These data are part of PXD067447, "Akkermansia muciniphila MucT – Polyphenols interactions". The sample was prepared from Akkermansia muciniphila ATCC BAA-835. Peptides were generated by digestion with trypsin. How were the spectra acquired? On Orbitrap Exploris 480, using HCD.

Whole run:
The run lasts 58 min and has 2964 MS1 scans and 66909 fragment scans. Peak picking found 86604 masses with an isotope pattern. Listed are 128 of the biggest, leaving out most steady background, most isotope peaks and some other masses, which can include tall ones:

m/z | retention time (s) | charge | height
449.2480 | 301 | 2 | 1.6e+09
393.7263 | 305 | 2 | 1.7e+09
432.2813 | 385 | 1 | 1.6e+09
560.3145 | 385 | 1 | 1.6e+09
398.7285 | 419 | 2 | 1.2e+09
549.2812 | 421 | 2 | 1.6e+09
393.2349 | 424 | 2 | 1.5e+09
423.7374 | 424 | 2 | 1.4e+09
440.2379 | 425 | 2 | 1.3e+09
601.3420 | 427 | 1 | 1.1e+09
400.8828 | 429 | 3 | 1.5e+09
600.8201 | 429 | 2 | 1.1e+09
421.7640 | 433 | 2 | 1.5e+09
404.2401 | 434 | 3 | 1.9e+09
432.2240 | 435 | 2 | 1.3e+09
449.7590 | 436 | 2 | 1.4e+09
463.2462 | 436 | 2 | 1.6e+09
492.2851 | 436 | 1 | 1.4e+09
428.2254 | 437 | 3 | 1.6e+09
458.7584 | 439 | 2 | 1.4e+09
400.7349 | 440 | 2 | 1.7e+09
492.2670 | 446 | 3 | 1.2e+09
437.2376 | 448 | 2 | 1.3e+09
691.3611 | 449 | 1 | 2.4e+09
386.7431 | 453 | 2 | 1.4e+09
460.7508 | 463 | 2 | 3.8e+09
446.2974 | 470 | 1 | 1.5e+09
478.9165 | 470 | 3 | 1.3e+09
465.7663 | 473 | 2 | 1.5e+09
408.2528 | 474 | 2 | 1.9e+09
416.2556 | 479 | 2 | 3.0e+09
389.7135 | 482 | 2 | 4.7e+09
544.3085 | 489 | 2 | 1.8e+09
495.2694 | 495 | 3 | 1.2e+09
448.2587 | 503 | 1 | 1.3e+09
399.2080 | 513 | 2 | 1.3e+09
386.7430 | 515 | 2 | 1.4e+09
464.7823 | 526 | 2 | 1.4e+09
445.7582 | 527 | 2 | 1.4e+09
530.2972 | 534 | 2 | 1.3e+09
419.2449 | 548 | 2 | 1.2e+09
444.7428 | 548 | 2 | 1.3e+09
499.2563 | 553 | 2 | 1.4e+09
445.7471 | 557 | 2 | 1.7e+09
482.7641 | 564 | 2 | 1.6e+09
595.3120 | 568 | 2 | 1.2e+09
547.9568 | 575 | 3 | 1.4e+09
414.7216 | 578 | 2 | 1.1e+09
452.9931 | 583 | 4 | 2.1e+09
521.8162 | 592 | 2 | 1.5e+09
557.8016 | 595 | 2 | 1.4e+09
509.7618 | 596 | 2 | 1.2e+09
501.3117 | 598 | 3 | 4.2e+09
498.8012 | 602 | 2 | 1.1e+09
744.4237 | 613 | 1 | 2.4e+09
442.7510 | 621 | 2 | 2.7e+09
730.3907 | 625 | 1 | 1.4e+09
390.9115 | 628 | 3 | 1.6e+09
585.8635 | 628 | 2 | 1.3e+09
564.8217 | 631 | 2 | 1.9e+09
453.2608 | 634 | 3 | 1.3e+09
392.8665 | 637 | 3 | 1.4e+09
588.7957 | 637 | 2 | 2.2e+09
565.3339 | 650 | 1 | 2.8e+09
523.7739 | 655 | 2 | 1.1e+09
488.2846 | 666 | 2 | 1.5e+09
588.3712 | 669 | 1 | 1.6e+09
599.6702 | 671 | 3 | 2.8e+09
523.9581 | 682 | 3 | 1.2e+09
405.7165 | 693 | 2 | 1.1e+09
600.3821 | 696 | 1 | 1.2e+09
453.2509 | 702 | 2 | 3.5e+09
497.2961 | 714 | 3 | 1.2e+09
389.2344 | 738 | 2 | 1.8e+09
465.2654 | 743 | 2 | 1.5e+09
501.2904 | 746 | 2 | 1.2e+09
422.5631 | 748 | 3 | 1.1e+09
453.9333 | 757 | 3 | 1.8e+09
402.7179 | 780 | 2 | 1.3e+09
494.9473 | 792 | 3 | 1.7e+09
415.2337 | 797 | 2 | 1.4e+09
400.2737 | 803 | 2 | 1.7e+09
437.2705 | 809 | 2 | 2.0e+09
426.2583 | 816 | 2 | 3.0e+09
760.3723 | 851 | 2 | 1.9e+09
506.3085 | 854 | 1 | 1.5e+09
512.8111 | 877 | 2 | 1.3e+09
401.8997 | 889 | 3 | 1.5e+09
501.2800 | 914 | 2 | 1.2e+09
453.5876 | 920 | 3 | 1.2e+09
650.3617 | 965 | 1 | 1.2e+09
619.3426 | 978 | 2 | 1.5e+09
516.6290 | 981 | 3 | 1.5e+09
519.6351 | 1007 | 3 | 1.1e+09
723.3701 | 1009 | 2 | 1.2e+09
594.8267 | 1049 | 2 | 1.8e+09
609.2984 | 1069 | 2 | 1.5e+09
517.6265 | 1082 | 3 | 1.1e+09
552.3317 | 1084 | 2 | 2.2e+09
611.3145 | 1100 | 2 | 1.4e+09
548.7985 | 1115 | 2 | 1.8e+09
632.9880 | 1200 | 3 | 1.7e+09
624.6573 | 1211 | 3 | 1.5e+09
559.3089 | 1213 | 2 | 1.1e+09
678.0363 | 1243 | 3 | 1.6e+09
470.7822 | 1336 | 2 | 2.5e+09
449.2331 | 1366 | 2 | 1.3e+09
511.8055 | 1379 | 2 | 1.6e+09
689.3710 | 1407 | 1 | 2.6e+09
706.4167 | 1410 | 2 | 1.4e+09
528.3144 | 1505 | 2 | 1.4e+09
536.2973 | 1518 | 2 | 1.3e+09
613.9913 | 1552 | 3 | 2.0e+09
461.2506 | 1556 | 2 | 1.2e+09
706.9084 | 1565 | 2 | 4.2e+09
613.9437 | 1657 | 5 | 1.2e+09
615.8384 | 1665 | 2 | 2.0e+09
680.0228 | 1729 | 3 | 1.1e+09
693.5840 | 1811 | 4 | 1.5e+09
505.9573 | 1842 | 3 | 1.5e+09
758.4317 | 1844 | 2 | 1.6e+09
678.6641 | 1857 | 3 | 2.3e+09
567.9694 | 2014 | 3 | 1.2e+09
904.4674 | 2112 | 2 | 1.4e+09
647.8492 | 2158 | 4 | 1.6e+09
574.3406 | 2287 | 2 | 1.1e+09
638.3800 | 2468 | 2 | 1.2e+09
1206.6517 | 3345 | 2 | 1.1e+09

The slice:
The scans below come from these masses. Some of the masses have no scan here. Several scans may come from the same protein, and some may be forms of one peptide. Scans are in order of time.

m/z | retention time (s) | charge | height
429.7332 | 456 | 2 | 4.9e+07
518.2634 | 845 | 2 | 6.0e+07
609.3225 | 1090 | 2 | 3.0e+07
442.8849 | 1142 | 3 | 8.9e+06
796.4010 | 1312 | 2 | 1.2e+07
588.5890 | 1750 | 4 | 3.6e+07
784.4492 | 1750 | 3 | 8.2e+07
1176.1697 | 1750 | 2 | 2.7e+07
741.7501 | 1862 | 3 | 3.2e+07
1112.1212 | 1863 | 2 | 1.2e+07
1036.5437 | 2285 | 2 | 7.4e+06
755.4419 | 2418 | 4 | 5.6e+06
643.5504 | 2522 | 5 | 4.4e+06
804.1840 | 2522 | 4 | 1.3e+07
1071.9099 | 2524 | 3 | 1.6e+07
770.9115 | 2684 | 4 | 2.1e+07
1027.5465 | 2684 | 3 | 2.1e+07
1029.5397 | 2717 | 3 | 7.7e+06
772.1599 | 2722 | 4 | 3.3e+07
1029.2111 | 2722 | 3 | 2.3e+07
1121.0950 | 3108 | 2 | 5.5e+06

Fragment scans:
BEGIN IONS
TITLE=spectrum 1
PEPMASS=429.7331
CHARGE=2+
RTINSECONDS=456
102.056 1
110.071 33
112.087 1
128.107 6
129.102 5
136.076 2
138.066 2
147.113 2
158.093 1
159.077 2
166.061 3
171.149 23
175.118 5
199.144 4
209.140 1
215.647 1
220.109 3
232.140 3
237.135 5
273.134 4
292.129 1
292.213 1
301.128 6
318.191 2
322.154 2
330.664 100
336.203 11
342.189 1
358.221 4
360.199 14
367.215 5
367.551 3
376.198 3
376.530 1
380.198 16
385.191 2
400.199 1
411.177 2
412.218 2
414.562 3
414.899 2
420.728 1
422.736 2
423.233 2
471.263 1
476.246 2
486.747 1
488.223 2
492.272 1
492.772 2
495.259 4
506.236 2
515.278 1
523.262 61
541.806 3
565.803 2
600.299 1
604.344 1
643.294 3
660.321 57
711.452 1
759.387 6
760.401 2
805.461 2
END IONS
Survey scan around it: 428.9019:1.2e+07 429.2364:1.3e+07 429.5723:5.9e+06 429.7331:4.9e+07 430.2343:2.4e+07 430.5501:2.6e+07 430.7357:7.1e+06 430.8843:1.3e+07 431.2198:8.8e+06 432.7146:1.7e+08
Peak labels: 175.12: y1 +R; 232.14: y2 +G; 360.20: y3 +Q; 523.26: y4 +Y; 660.32: y5 +H; 330.66: y5^2; 759.39: y6 +V; 380.20: y6^2; 199.14: b2 +VV; 336.20: b3 +H; 158.09: y1-NH3; 342.19: y3-H2O; 506.24: y4-NH3; 643.29: y5-NH3; 322.15: y5-NH3^2; 318.19: b3-H2O; 171.15: a2; 420.73: prec-H2O^2; 209.14: internal VH-CO; 237.14: internal VH; 273.13: internal HY-CO; 292.13: internal YQ; 301.13: internal HY; 400.20: internal VHY; 110.07: immonium H; 112.09: immonium R-NH3; 136.08: immonium Y
Peptide candidates:
- VVHYQGR | 0.99

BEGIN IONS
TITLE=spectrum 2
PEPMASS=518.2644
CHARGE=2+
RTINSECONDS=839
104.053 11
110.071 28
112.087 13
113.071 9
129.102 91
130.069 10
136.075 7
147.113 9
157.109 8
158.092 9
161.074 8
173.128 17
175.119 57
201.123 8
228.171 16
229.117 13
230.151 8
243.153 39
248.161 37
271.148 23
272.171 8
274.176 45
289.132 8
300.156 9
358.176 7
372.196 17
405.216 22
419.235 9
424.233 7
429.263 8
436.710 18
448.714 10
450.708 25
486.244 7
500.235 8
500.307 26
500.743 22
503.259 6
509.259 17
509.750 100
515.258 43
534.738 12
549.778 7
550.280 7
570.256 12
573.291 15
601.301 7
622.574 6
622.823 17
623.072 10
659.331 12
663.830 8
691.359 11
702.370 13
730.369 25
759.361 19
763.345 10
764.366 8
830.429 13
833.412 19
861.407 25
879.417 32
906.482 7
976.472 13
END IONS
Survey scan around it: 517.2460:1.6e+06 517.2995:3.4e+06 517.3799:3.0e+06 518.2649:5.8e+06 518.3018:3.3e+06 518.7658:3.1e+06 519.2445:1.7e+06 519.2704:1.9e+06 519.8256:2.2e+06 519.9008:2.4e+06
Peak labels: 175.12: y1 +R; 691.36: y7; 879.42: y9 +GM; 659.33: b7; 730.37: b8 +A; 861.41: b9 +M; 157.11: y1-H2O; 158.09: y1-NH3; 289.13: y2-NH3; 702.37: a8; 833.41: a9; 509.26: prec-H2O^2; 509.75: prec-NH3^2; 104.05: immonium M; 112.09: immonium R-NH3
Peptide candidates:
- RGMGSLGAMR | 0.99

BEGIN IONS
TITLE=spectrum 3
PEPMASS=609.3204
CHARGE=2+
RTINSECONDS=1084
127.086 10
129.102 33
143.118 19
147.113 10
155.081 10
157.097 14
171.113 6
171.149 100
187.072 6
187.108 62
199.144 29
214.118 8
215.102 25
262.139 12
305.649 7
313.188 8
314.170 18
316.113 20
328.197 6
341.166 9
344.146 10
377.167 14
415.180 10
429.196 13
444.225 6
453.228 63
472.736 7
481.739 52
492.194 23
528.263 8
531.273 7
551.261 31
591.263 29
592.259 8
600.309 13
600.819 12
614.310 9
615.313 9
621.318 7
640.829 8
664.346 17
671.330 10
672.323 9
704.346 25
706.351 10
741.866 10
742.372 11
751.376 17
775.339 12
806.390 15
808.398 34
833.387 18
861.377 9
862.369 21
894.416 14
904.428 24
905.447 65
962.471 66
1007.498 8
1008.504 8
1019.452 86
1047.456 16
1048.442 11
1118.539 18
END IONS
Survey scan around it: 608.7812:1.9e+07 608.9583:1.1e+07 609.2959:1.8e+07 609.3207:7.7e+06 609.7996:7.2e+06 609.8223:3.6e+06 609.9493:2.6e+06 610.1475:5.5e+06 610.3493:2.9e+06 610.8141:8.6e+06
Peak labels: 551.26: y4; 664.35: y5 +I; 751.38: y6 +S; 808.40: y7 +G; 905.45: y8 +P; 453.23: y8^2; 962.47: y9 +G; 481.74: y9^2; 531.27: y10^2 +V; 157.10: b2 +VG; 313.19: b4 +VG; 444.23: y8-H2O^2; 472.74: y9-H2O^2; 129.10: a2; 600.31: prec-H2O^2; 214.12: internal GVG
Peptide candidates:
- VGVGPGSIC[+71.0371]TTR | 0.70

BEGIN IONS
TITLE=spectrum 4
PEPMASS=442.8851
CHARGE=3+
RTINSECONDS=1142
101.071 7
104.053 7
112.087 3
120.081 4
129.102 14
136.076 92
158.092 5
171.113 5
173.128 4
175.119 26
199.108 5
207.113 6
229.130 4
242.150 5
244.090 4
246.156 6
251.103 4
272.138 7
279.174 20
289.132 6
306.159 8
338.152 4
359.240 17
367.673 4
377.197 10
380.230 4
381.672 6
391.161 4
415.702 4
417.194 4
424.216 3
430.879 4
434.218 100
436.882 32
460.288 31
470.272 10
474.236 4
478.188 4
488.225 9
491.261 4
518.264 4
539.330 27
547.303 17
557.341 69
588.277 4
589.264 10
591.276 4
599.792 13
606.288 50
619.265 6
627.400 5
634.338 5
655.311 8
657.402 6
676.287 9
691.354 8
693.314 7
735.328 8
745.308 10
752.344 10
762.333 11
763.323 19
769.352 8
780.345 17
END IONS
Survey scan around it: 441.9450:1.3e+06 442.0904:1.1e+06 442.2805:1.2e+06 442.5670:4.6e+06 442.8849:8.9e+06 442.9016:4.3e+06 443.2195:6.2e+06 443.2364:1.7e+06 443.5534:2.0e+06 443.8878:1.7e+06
Peak labels: 175.12: y1 +R; 306.16: y2 +M; 377.20: y3 +A; 434.22: y4 +G; 547.30: y5 +L; 634.34: y6 +S; 691.35: y7 +G; 518.26: y10^2 +RGM; 599.79: y11^2 +Y; 693.31: b6; 780.35: b7 +S; 158.09: y1-NH3; 289.13: y2-NH3; 417.19: y4-NH3; 591.28: y11-NH3^2; 488.23: b4-NH3; 619.27: b5-NH3; 676.29: b6-NH3; 338.15: b6-H2O^2; 762.33: b7-H2O; 763.32: b7-NH3; 381.67: b7-H2O^2; 101.07: a1; 436.88: prec-H2O^3; 171.11: internal LG; 242.15: internal LGA; 104.05: immonium M; 112.09: immonium R-NH3; 136.08: immonium Y
Peptide candidates:
- QYRGMGSLGAMR | 0.99
Looks chimeric with: KSFQDYPTIAR, charge 3, m/z 442.57; its peaks: 246.16: y2; 359.24: y3; 460.29: y4; 491.26: b4; 557.34: y5; 606.29: b5; 769.35: b6

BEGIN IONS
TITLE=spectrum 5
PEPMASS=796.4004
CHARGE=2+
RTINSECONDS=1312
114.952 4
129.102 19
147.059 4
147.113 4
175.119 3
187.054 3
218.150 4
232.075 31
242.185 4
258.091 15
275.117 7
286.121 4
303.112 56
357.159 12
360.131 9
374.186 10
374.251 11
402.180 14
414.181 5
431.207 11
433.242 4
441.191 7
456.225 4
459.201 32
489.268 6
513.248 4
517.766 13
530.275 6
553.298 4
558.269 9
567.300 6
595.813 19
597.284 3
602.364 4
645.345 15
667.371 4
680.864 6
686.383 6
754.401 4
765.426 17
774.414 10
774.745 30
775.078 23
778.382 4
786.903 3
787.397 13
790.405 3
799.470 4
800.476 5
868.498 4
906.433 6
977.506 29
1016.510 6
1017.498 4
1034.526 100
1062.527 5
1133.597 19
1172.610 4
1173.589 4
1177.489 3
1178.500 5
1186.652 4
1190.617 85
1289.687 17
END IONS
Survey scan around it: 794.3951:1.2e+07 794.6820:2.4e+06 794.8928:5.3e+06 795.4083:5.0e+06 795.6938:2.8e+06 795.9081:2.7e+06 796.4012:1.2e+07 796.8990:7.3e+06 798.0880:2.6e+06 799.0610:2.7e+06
Peak labels: 147.11: y1 +K; 218.15: y2 +A; 374.25: y3 +R; 602.36: y5 +LD; 765.43: y6 +Y; 977.51: y8 +PD; 1034.53: y9 +G; 517.77: y9^2; 1133.60: y10 +V; 567.30: y10^2; 1190.62: y11 +G; 595.81: y11^2; 1289.69: y12 +V; 645.35: y12^2; 680.86: y13^2 +A; 232.08: b3 +CGA; 303.11: b4 +A; 402.18: b5 +V; 459.20: b6 +G; 558.27: b7 +V; 129.10: y1-H2O; 1016.51: y9-H2O; 1017.50: y9-NH3; 1172.61: y11-H2O; 1173.59: y11-NH3; 441.19: b6-H2O; 597.28: b8-H2O; 275.12: a4; 374.19: a5; 431.21: a6; 530.28: a7; 787.40: prec-H2O^2
Peptide candidates:
- CGAAVGVGPDYLDRAK | 0.99

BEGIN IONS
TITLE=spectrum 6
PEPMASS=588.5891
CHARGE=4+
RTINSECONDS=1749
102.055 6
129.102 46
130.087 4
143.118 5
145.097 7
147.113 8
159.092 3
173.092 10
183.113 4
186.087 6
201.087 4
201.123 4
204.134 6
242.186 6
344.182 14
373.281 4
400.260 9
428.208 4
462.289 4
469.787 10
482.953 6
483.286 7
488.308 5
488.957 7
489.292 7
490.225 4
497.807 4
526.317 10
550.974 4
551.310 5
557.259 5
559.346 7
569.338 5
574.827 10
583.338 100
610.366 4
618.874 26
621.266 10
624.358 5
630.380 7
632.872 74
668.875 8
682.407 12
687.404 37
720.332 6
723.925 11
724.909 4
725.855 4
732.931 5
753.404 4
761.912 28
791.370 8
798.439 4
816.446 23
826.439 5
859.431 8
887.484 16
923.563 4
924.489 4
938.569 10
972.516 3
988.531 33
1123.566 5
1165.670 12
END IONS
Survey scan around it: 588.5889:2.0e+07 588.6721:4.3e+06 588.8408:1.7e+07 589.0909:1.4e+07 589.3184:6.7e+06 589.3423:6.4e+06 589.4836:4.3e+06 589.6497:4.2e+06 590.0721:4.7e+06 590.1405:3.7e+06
Peak labels: 147.11: y1 +K; 373.28: y3 +LI; 488.31: y4 +D; 559.35: y5 +A; 630.38: y6 +A; 687.40: y7 +G; 816.45: y8 +E; 887.48: y9 +A; 988.53: y10 +T; 242.19: b2 +KL; 923.56: b8; 462.29: b8^2; 497.81: b9^2 +A; 526.32: b10^2 +G; 1165.67: b11 +N; 583.34: b11^2; 632.87: b12^2 +V; 682.41: b13^2 +V; 732.93: b14^2 +T; 488.96: b14^3; 129.10: y1-H2O; 130.09: y1-NH3; 798.44: y8-H2O; 489.29: b9-NH3^2; 574.83: b11-NH3^2; 624.36: b12-NH3^2; 723.93: b14-H2O^2; 145.10: internal TA-CO; 173.09: internal TA; 183.11: internal VT-H2O; 201.09: internal AE; 201.12: internal VT; 102.06: immonium E
Peptide candidates:
- KLTDRPIVAGNVVTAEGAADLIK | 0.99

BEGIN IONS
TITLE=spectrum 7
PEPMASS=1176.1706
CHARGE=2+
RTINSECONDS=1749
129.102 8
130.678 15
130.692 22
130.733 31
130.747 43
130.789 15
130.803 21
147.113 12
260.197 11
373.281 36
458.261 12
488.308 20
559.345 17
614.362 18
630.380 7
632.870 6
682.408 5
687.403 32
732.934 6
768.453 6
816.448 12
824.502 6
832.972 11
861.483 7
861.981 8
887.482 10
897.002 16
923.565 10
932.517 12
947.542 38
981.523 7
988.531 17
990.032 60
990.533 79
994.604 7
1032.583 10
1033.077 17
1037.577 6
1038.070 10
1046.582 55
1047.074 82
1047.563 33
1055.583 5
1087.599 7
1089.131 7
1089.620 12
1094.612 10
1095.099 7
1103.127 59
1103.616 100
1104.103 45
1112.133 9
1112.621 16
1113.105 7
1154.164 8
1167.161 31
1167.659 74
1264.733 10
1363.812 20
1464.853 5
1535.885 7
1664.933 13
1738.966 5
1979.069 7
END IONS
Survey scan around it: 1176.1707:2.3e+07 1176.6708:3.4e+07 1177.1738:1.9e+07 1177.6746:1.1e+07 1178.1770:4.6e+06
Same neutral mass as scan 6, at another charge and at about the same time. Recurring here: that scan's y3, y4, y5, y6, y7, y8, y9 and y10.
Peak labels: 147.11: y1 +K; 260.20: y2 +I; 373.28: y3 +L; 488.31: y4 +D; 559.35: y5 +A; 630.38: y6 +A; 687.40: y7 +G; 816.45: y8 +E; 887.48: y9 +A; 988.53: y10 +T; 1087.60: y11 +V; 947.54: y19^2; 1055.58: y21^2 +TD; 1112.13: y22^2 +L; 458.26: b4; 614.36: b5 +R; 824.50: b7 +PI; 923.57: b8 +V; 994.60: b9 +A; 1264.73: b12 +GNV; 632.87: b12^2; 1363.81: b13 +V; 682.41: b13^2; 1464.85: b14 +T; 732.93: b14^2; 1535.89: b15 +A; 768.45: b15^2; 1664.93: b16 +E; 832.97: b16^2; 861.48: b17^2 +G; 897.00: b18^2 +A; 932.52: b19^2 +A; 1979.07: b20 +D; 990.03: b20^2; 1046.58: b21^2 +L; 1103.13: b22^2 +I; 129.10: y1-H2O; 1047.07: y21-NH3^2; 1103.62: y22-NH3^2; 981.52: b20-NH3^2; 1037.58: b21-H2O^2; 1038.07: b21-NH3^2; 1094.61: b22-NH3^2; 1167.16: prec-H2O^2; 1167.66: prec-NH3^2; 861.98: b17^2+i; 990.53: b20^2+i
Peptide candidates:
- KLTDRPIVAGNVVTAEGAADLIK | 0.99

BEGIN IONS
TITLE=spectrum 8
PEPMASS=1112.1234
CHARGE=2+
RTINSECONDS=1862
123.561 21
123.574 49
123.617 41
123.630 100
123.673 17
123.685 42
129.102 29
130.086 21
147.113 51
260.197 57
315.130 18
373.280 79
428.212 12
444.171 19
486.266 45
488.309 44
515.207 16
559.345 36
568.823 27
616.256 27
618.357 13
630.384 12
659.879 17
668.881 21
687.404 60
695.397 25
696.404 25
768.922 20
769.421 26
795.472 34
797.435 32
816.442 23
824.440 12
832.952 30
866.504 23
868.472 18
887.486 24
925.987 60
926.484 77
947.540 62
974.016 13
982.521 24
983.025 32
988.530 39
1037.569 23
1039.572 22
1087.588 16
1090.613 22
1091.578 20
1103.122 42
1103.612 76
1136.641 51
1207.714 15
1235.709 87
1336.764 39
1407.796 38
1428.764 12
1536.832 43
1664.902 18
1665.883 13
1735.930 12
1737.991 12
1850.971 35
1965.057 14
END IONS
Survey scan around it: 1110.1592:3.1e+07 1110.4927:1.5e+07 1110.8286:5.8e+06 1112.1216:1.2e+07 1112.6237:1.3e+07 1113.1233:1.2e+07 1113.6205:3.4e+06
Compared with scan 7, this peptide measures about 128.09 Da lighter. The peaks in common include scan 7's y5, y6, y7, y8, y9, y10, y11 and y19^2. Shifted by that mass: scan 7's b5 to 486.27 (b4 here), b7 to 696.40 (b6 here), b8 to 795.47 (b7 here), b9 to 866.50 (b8 here), b12 to 1136.64 (b11 here).
Peak labels: 147.11: y1 +K; 260.20: y2 +I; 373.28: y3 +L; 488.31: y4 +D; 559.35: y5 +A; 630.38: y6 +A; 687.40: y7 +G; 816.44: y8 +E; 887.49: y9 +A; 988.53: y10 +T; 1087.59: y11 +V; 1428.76: y15; 1737.99: y18 +PIV; 947.54: y19^2 +R; 486.27: b4; 696.40: b6 +PI; 795.47: b7 +V; 866.50: b8 +A; 1037.57: b10 +GN; 1136.64: b11 +V; 568.82: b11^2; 1235.71: b12 +V; 618.36: b12^2; 1336.76: b13 +T; 668.88: b13^2; 1407.80: b14 +A; 1536.83: b15 +E; 768.92: b15^2; 797.44: b16^2 +G; 1664.90: b17 +A; 832.95: b17^2; 1735.93: b18 +A; 868.47: b18^2; 1850.97: b19 +D; 925.99: b19^2; 982.52: b20^2 +L; 129.10: y1-H2O; 130.09: y1-NH3; 659.88: b13-H2O^2; 695.40: b14-H2O^2; 824.44: b17-NH3^2; 974.02: b20-NH3^2; 1207.71: a12; 1103.12: prec-H2O^2; 1103.61: prec-NH3^2; 315.13: internal GAAD; 769.42: b15^2+i; 926.48: b19^2+i; 983.03: b20^2+i
Peptide candidates:
- LTDRPIVAGNVVTAEGAADLIK | 0.99

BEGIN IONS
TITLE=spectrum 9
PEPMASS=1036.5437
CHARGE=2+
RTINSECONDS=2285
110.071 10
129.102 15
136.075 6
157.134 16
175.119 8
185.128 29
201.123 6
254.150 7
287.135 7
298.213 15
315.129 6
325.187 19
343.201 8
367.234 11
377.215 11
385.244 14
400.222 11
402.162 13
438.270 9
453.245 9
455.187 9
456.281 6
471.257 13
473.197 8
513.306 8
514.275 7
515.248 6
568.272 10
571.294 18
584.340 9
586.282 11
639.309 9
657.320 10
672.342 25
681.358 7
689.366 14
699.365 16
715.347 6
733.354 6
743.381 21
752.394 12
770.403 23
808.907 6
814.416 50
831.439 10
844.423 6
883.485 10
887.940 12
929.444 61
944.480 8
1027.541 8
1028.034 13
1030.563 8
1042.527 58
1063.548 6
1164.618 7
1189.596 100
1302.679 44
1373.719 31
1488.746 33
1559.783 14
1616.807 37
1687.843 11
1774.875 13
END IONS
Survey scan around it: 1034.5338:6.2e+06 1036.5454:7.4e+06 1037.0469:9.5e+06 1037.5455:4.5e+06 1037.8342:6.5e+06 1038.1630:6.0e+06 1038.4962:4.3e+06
Peak labels: 175.12: y1 +R; 377.22: y3 +TT; 514.28: y4 +H; 571.29: y5 +G; 672.34: y6 +T; 743.38: y7 +A; 814.42: y8 +A; 929.44: y9 +D; 1042.53: y10 +I; 1189.60: y11 +F; 1302.68: y12 +L; 1373.72: y13 +A; 1488.75: y14 +D; 1559.78: y15 +A; 1616.81: y16 +G; 808.91: y16^2; 1687.84: y17 +A; 844.42: y17^2; 1774.88: y18 +S; 887.94: y18^2; 944.48: y19^2 +I; 185.13: b2 +AL; 298.21: b3 +I; 385.24: b4 +S; 456.28: b5 +A; 513.31: b6 +G; 584.34: b7 +A; 699.37: b8 +D; 770.40: b9 +A; 883.49: b10 +L; 1030.56: b11 +F; 367.23: b4-H2O; 438.27: b5-H2O; 681.36: b8-H2O; 752.39: b9-H2O; 157.13: a2; 1027.54: prec-H2O^2; 1028.03: prec-NH3^2; 201.12: internal IS; 287.14: internal SAGA; 315.13: internal AGAD; 110.07: immonium H
Peptide candidates:
- ALISAGADALFIDAATGHTTR | 0.99

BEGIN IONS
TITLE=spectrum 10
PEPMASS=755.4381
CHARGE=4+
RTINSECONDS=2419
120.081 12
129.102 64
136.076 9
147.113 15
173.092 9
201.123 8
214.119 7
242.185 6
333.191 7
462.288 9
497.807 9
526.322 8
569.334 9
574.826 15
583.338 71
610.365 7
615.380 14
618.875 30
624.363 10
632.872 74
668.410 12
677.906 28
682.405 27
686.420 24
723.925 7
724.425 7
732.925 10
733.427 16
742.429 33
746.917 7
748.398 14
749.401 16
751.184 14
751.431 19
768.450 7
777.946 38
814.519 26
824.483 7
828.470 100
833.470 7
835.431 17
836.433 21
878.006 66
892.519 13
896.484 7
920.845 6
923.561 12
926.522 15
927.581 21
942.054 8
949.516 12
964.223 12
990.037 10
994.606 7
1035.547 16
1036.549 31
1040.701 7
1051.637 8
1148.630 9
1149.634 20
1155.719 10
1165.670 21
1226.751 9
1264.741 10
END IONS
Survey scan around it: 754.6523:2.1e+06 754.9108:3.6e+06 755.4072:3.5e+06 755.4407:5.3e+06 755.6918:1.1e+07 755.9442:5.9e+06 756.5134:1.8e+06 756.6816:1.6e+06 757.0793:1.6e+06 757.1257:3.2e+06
Against scan 6, the neutral mass is about 667.40 Da heavier. Shared peaks include that scan's b9^2, b10^2, b11, b11^2, b12^2, b13^2, b14^2 and y1. Moved by the same mass: scan 6's y4 to 1155.72 (y11 here), y5 to 1226.75 (y12 here).
Peak labels: 147.11: y1 +K; 615.38: y6; 686.42: y7 +A; 814.52: y8 +K; 1155.72: y11 +DLI; 1226.75: y12 +A; 677.91: y14^2 +GA; 742.43: y15^2 +E; 777.95: y16^2 +A; 828.47: y17^2 +T; 878.01: y18^2 +V; 926.52: y28^3; 964.22: y29^3 +L; 242.19: b2 +KL; 923.56: b8; 462.29: b8^2; 994.61: b9 +A; 497.81: b9^2; 1051.64: b10 +G; 526.32: b10^2; 1165.67: b11 +N; 583.34: b11^2; 1264.74: b12 +V; 632.87: b12^2; 682.41: b13^2 +V; 732.93: b14^2 +T; 768.45: b15^2 +A; 990.04: b20^2; 129.10: y1-H2O; 733.43: y15-H2O^2; 1148.63: b11-NH3; 574.83: b11-NH3^2; 624.36: b12-NH3^2; 723.93: b14-H2O^2; 724.43: b14-NH3^2; 751.18: prec-NH3^4; 173.09: internal TA; 201.12: internal VT; 214.12: internal NV; 751.43: prec-NH3^4+i
Peptide candidates:
- KLTDRPIVAGNVVTAEGAADLIKAGVQAIK | 0.99

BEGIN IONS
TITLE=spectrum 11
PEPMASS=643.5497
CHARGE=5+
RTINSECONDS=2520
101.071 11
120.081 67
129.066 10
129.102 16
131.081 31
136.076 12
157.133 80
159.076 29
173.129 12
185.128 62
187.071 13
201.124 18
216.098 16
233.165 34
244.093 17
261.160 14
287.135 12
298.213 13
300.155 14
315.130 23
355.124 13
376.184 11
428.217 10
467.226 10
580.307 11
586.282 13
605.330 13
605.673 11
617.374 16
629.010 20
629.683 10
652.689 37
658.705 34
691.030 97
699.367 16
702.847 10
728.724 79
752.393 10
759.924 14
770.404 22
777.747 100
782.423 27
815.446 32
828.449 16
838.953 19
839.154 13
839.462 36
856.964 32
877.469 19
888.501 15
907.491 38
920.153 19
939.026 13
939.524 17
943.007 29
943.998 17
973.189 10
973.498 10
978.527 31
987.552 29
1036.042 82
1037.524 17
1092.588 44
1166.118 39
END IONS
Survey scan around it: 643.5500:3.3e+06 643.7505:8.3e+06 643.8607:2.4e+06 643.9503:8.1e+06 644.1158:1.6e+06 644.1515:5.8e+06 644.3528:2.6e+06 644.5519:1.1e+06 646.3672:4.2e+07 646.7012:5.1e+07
Against scan 9, this peptide measures about 1141.64 Da heavier. Recurring here: that scan's b2, b3, b8 and b9.
Peak labels: 617.37: y5; 759.92: y13^2; 828.45: y14^2 +H; 856.96: y15^2 +G; 907.49: y16^2 +T; 605.33: y16^3; 943.01: y17^2 +A; 629.01: y17^3; 978.53: y18^2 +A; 652.69: y18^3; 1036.04: y19^2 +D; 691.03: y19^3; 1092.59: y20^2 +I; 728.72: y20^3; 1166.12: y21^2 +F; 777.75: y21^3; 815.45: y22^3 +L; 877.47: y24^3 +DA; 920.15: y26^3 +GA; 185.13: b2 +AL; 298.21: b3 +I; 699.37: b8; 770.40: b9 +A; 129.10: y1-H2O; 752.39: b9-H2O; 157.13: a2; 101.07: internal AG-CO; 129.07: internal AG; 131.08: internal SA-CO; 159.08: internal SA; 173.13: internal IS-CO; 187.07: internal AD; 201.12: internal IS; 216.10: internal SAG; 233.17: internal LF-CO; 244.09: internal GAD; 261.16: internal LF; 287.14: internal SAGA; 300.16: internal DAL; 315.13: internal AGAD; 376.18: internal FID; 120.08: immonium F
Peptide candidates:
- ALISAGADALFIDAATGHTTRVMDVVSNLRK | 0.99

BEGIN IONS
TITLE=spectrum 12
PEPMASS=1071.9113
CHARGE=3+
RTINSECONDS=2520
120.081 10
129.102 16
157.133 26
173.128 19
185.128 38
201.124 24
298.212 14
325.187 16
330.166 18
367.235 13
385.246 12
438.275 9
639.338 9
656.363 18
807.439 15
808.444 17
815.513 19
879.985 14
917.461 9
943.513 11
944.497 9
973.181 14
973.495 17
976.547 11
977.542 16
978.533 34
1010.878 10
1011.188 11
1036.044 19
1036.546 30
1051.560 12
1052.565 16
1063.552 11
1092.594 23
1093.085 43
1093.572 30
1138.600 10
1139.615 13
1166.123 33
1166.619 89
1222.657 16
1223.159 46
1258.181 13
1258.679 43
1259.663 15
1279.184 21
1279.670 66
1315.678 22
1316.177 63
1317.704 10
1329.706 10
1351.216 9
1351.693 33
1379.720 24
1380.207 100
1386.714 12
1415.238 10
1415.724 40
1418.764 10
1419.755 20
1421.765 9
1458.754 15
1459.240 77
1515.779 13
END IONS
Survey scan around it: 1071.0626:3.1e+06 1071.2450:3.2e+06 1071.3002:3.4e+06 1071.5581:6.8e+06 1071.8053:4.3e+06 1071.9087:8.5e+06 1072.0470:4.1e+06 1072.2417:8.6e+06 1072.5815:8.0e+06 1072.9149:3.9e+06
The same neutral mass as scan 11, at another charge and at about the same time. The peaks in common include that scan's b2, b3, y18^2, y19^2, y20^2 and y21^2.
Peak labels: 815.51: y7; 978.53: y18^2; 1036.04: y19^2 +D; 1092.59: y20^2 +I; 1166.12: y21^2 +F; 1222.66: y22^2 +L; 1258.18: y23^2 +A; 1315.68: y24^2 +D; 1351.22: y25^2 +A; 1379.72: y26^2 +G; 1415.24: y27^2 +A; 1458.75: y28^2 +S; 185.13: b2 +AL; 298.21: b3 +I; 385.25: b4 +S; 1258.68: b13; 1329.71: b14 +A; 129.10: y1-H2O; 367.24: b4-H2O; 438.28: b5-H2O; 157.13: a2; 120.08: immonium F; 1036.55: y19^2+i; 1166.62: y21^2+i; 1223.16: y22^2+i; 1316.18: y24^2+i
Peptide candidates:
- ALISAGADALFIDAATGHTTRVMDVVSNLRK | 0.90
Looks chimeric with: SLELNVPEGIGLSGEKGIPAQAPFPGPYFVK, charge 3, m/z 1071.25; its peaks: 201.12: b2; 330.17: b3; 656.36: b6; 807.44: y7; 1051.56: y9; 1052.57: b10

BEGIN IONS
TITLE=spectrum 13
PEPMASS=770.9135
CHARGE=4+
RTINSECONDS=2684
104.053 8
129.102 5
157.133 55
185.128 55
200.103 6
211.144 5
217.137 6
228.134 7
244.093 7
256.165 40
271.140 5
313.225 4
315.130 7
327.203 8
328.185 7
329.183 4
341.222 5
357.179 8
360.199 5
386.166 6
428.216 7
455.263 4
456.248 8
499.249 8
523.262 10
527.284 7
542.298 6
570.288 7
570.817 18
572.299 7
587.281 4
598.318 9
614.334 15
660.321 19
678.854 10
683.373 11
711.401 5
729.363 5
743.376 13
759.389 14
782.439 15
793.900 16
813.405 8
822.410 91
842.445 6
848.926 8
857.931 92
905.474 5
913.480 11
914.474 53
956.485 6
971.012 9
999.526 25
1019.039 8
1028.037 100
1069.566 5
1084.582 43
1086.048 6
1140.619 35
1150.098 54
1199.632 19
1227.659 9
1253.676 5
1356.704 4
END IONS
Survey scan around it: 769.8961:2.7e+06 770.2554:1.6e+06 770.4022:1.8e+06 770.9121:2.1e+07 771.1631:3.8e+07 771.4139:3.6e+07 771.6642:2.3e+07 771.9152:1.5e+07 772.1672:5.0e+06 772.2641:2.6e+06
Against scan 1, this peptide measures about 2222.17 Da heavier. Recurring here: scan 1's y3, y4, y5 and y6.
Peak labels: 360.20: y3 +QGR; 523.26: y4 +Y; 660.32: y5 +H; 759.39: y6 +V; 570.82: y10^2; 1227.66: y11 +S; 614.33: y11^2; 1356.70: y12 +E; 678.85: y12^2; 743.38: y13^2 +E; 793.90: y14^2 +T; 822.41: y15^2 +G; 857.93: y16^2 +A; 914.47: y17^2 +L; 971.01: y18^2 +L; 999.53: y19^2 +G; 1028.04: y20^2 +G; 1084.58: y21^2 +L; 1150.10: y22^2 +M; 1199.63: y23^2 +V; 185.13: b2 +AL; 256.17: b3 +A; 327.20: b4 +A; 455.26: b6 +GA; 570.29: b7 +D; 683.37: b8 +L; 782.44: b9 +V; 913.48: b10 +M; 1140.62: b13 +LGG; 813.41: y15-H2O^2; 848.93: y16-H2O^2; 905.47: y17-H2O^2; 1019.04: y20-H2O^2; 157.13: a2; 542.30: a7; 200.10: internal AAG; 228.13: internal LGG; 244.09: internal GAD; 271.14: internal AAGA; 315.13: internal AGAD; 328.19: internal DLV; 357.18: internal GADL; 104.05: immonium M
Peptide candidates:
- ALAAGADLVMLGGLLAGTEESPGKVVHYQGR | 0.99

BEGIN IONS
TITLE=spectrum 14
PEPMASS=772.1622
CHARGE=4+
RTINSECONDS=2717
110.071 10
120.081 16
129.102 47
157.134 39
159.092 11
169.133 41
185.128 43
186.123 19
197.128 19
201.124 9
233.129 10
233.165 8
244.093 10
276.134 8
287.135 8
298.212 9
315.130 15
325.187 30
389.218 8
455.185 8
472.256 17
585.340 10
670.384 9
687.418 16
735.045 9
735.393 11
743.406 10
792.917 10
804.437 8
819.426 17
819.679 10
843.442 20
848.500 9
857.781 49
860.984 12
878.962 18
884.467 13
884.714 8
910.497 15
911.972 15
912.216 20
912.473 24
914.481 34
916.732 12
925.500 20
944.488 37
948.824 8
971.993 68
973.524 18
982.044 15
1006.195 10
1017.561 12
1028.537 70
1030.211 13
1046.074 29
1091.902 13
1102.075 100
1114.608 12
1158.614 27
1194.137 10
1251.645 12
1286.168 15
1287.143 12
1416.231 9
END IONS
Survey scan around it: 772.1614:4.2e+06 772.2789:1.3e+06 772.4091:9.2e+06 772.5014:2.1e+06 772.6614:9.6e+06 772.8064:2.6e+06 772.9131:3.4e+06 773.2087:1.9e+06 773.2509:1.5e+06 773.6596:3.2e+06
Compared with scan 12, the neutral mass is about 128.09 Da lighter. Recurring here: scan 12's b2 and b3. Moved by the same mass, divided by the ion's charge: that scan's y7 to 687.42 (y6 here), y18^2 to 914.48 (y17^2 here), y19^2 to 971.99 (y18^2 here), y20^2 to 1028.54 (y19^2 here), y21^2 to 1102.08 (y20^2 here).
Peak labels: 687.42: y6; 792.92: y14^2; 843.44: y15^2 +T; 878.96: y16^2 +A; 914.48: y17^2 +A; 971.99: y18^2 +D; 1028.54: y19^2 +I; 1102.08: y20^2 +F; 735.05: y20^3; 1158.61: y21^2 +L; 1194.14: y22^2 +A; 1251.65: y23^2 +D; 185.13: b2 +AL; 298.21: b3 +I; 472.26: y4-NH3; 670.38: y6-NH3; 157.13: a2; 201.12: internal IS; 244.09: internal GAD; 287.14: internal SAGA; 315.13: internal AGAD; 110.07: immonium H; 120.08: immonium F
Peptide candidates:
- ALISAGADALFIDAATGHTTRVMDVVSNLR | 0.90

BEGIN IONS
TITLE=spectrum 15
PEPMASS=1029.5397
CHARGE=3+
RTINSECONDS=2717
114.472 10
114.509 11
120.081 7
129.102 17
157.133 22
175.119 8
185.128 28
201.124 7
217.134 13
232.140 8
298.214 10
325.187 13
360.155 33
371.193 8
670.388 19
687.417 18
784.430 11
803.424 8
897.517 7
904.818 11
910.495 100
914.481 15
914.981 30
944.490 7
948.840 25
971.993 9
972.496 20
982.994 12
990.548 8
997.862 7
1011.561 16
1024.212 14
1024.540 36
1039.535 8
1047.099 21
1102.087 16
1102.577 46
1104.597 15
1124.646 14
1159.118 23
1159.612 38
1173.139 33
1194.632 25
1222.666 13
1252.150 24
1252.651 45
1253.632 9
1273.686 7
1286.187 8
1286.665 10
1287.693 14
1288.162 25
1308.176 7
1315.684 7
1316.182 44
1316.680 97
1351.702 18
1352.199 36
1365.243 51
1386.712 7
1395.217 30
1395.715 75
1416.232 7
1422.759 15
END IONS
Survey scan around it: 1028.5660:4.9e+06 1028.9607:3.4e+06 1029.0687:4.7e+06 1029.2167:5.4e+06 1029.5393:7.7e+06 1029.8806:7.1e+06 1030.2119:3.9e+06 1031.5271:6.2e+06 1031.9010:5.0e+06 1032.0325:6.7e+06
Peak labels: no ion series assigned
Peptide candidates: not identified

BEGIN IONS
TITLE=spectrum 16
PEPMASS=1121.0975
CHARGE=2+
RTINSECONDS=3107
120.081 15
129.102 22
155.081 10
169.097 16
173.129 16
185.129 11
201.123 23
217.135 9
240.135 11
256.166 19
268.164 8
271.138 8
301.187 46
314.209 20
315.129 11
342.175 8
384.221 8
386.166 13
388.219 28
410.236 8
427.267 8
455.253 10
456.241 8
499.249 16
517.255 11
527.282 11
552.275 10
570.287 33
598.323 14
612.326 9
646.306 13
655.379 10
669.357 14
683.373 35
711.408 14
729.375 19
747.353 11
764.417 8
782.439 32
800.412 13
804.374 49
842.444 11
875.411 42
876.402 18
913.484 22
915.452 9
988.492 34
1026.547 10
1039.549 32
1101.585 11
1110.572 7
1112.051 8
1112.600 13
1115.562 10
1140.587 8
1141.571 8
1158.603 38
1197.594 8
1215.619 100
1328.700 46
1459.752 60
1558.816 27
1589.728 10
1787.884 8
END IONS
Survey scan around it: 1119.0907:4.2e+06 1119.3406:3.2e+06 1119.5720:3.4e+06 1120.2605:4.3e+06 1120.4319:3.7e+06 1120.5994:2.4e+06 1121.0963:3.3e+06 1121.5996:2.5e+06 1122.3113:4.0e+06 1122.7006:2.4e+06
Compared with scan 13, the neutral mass is about 839.44 Da lighter. The peaks in common include that scan's b2, b3, b7, b8, b9 and b10. Moved by the same mass: that scan's y11 to 388.22 (y4 here), y12 to 517.26 (y5 here).
Peak labels: 301.19: y3 +PGK; 388.22: y4 +S; 517.26: y5 +E; 646.31: y6 +E; 747.35: y7 +T; 804.37: y8 +G; 875.41: y9 +A; 988.49: y10 +L; 1101.59: y11 +L; 1158.60: y12 +G; 1215.62: y13 +G; 1328.70: y14 +L; 1459.75: y15 +M; 1558.82: y16 +V; 185.13: b2 +AL; 256.17: b3 +A; 384.22: b5 +AG; 570.29: b7 +AD; 683.37: b8 +L; 782.44: b9 +V; 913.48: b10 +M; 129.10: y1-H2O; 499.25: y5-H2O; 1141.57: y12-NH3; 1197.59: y13-H2O; 552.28: b7-H2O; 655.38: a8; 155.08: internal PG; 271.14: internal AAGA; 315.13: internal AGAD
Peptide candidates:
- ALAAGADLVMLGGLLAGTEESPGK | 0.99

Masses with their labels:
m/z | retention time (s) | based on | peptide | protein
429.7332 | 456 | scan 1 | VVHYQGR | guaB
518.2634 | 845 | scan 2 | RGMGSLGAMR | guaB
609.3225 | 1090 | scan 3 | VGVGPGSIC[+71.0371]TTR (uncertain) | guaB, if the peptide is right
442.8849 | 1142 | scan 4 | QYRGMGSLGAMR | guaB
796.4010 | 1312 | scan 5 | CGAAVGVGPDYLDRAK | guaB
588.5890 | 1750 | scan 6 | KLTDRPIVAGNVVTAEGAADLIK | guaB
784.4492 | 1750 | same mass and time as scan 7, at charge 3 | KLTDRPIVAGNVVTAEGAADLIK | guaB
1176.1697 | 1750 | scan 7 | KLTDRPIVAGNVVTAEGAADLIK | guaB
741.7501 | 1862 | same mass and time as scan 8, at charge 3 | LTDRPIVAGNVVTAEGAADLIK | guaB
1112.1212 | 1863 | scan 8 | LTDRPIVAGNVVTAEGAADLIK | guaB
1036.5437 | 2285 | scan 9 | ALISAGADALFIDAATGHTTR | guaB
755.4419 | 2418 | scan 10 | KLTDRPIVAGNVVTAEGAADLIKAGVQAIK | guaB
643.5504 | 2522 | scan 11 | ALISAGADALFIDAATGHTTRVMDVVSNLRK | guaB
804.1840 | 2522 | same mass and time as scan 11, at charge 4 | ALISAGADALFIDAATGHTTRVMDVVSNLRK | guaB
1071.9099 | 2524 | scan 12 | ALISAGADALFIDAATGHTTRVMDVVSNLRK | guaB
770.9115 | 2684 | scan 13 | ALAAGADLVMLGGLLAGTEESPGKVVHYQGR | guaB
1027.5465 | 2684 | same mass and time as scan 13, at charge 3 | ALAAGADLVMLGGLLAGTEESPGKVVHYQGR | guaB
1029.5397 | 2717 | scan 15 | not assigned | -
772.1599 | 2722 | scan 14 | ALISAGADALFIDAATGHTTRVMDVVSNLR | guaB
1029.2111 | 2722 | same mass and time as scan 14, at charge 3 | ALISAGADALFIDAATGHTTRVMDVVSNLR | guaB
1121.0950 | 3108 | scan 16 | ALAAGADLVMLGGLLAGTEESPGK | guaB

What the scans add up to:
- Scans 1, 2, 4, 5, 6, 7, 8, 9, 10, 11, 12, 13, 14 and 16: 12 peptides of Inosine-5'-monophosphate dehydrogenase (guaB, B2UQ38). These scans cover residues 220-295, 349-379 and 383-394 of its 483 residues. Scan 3 may belong here too.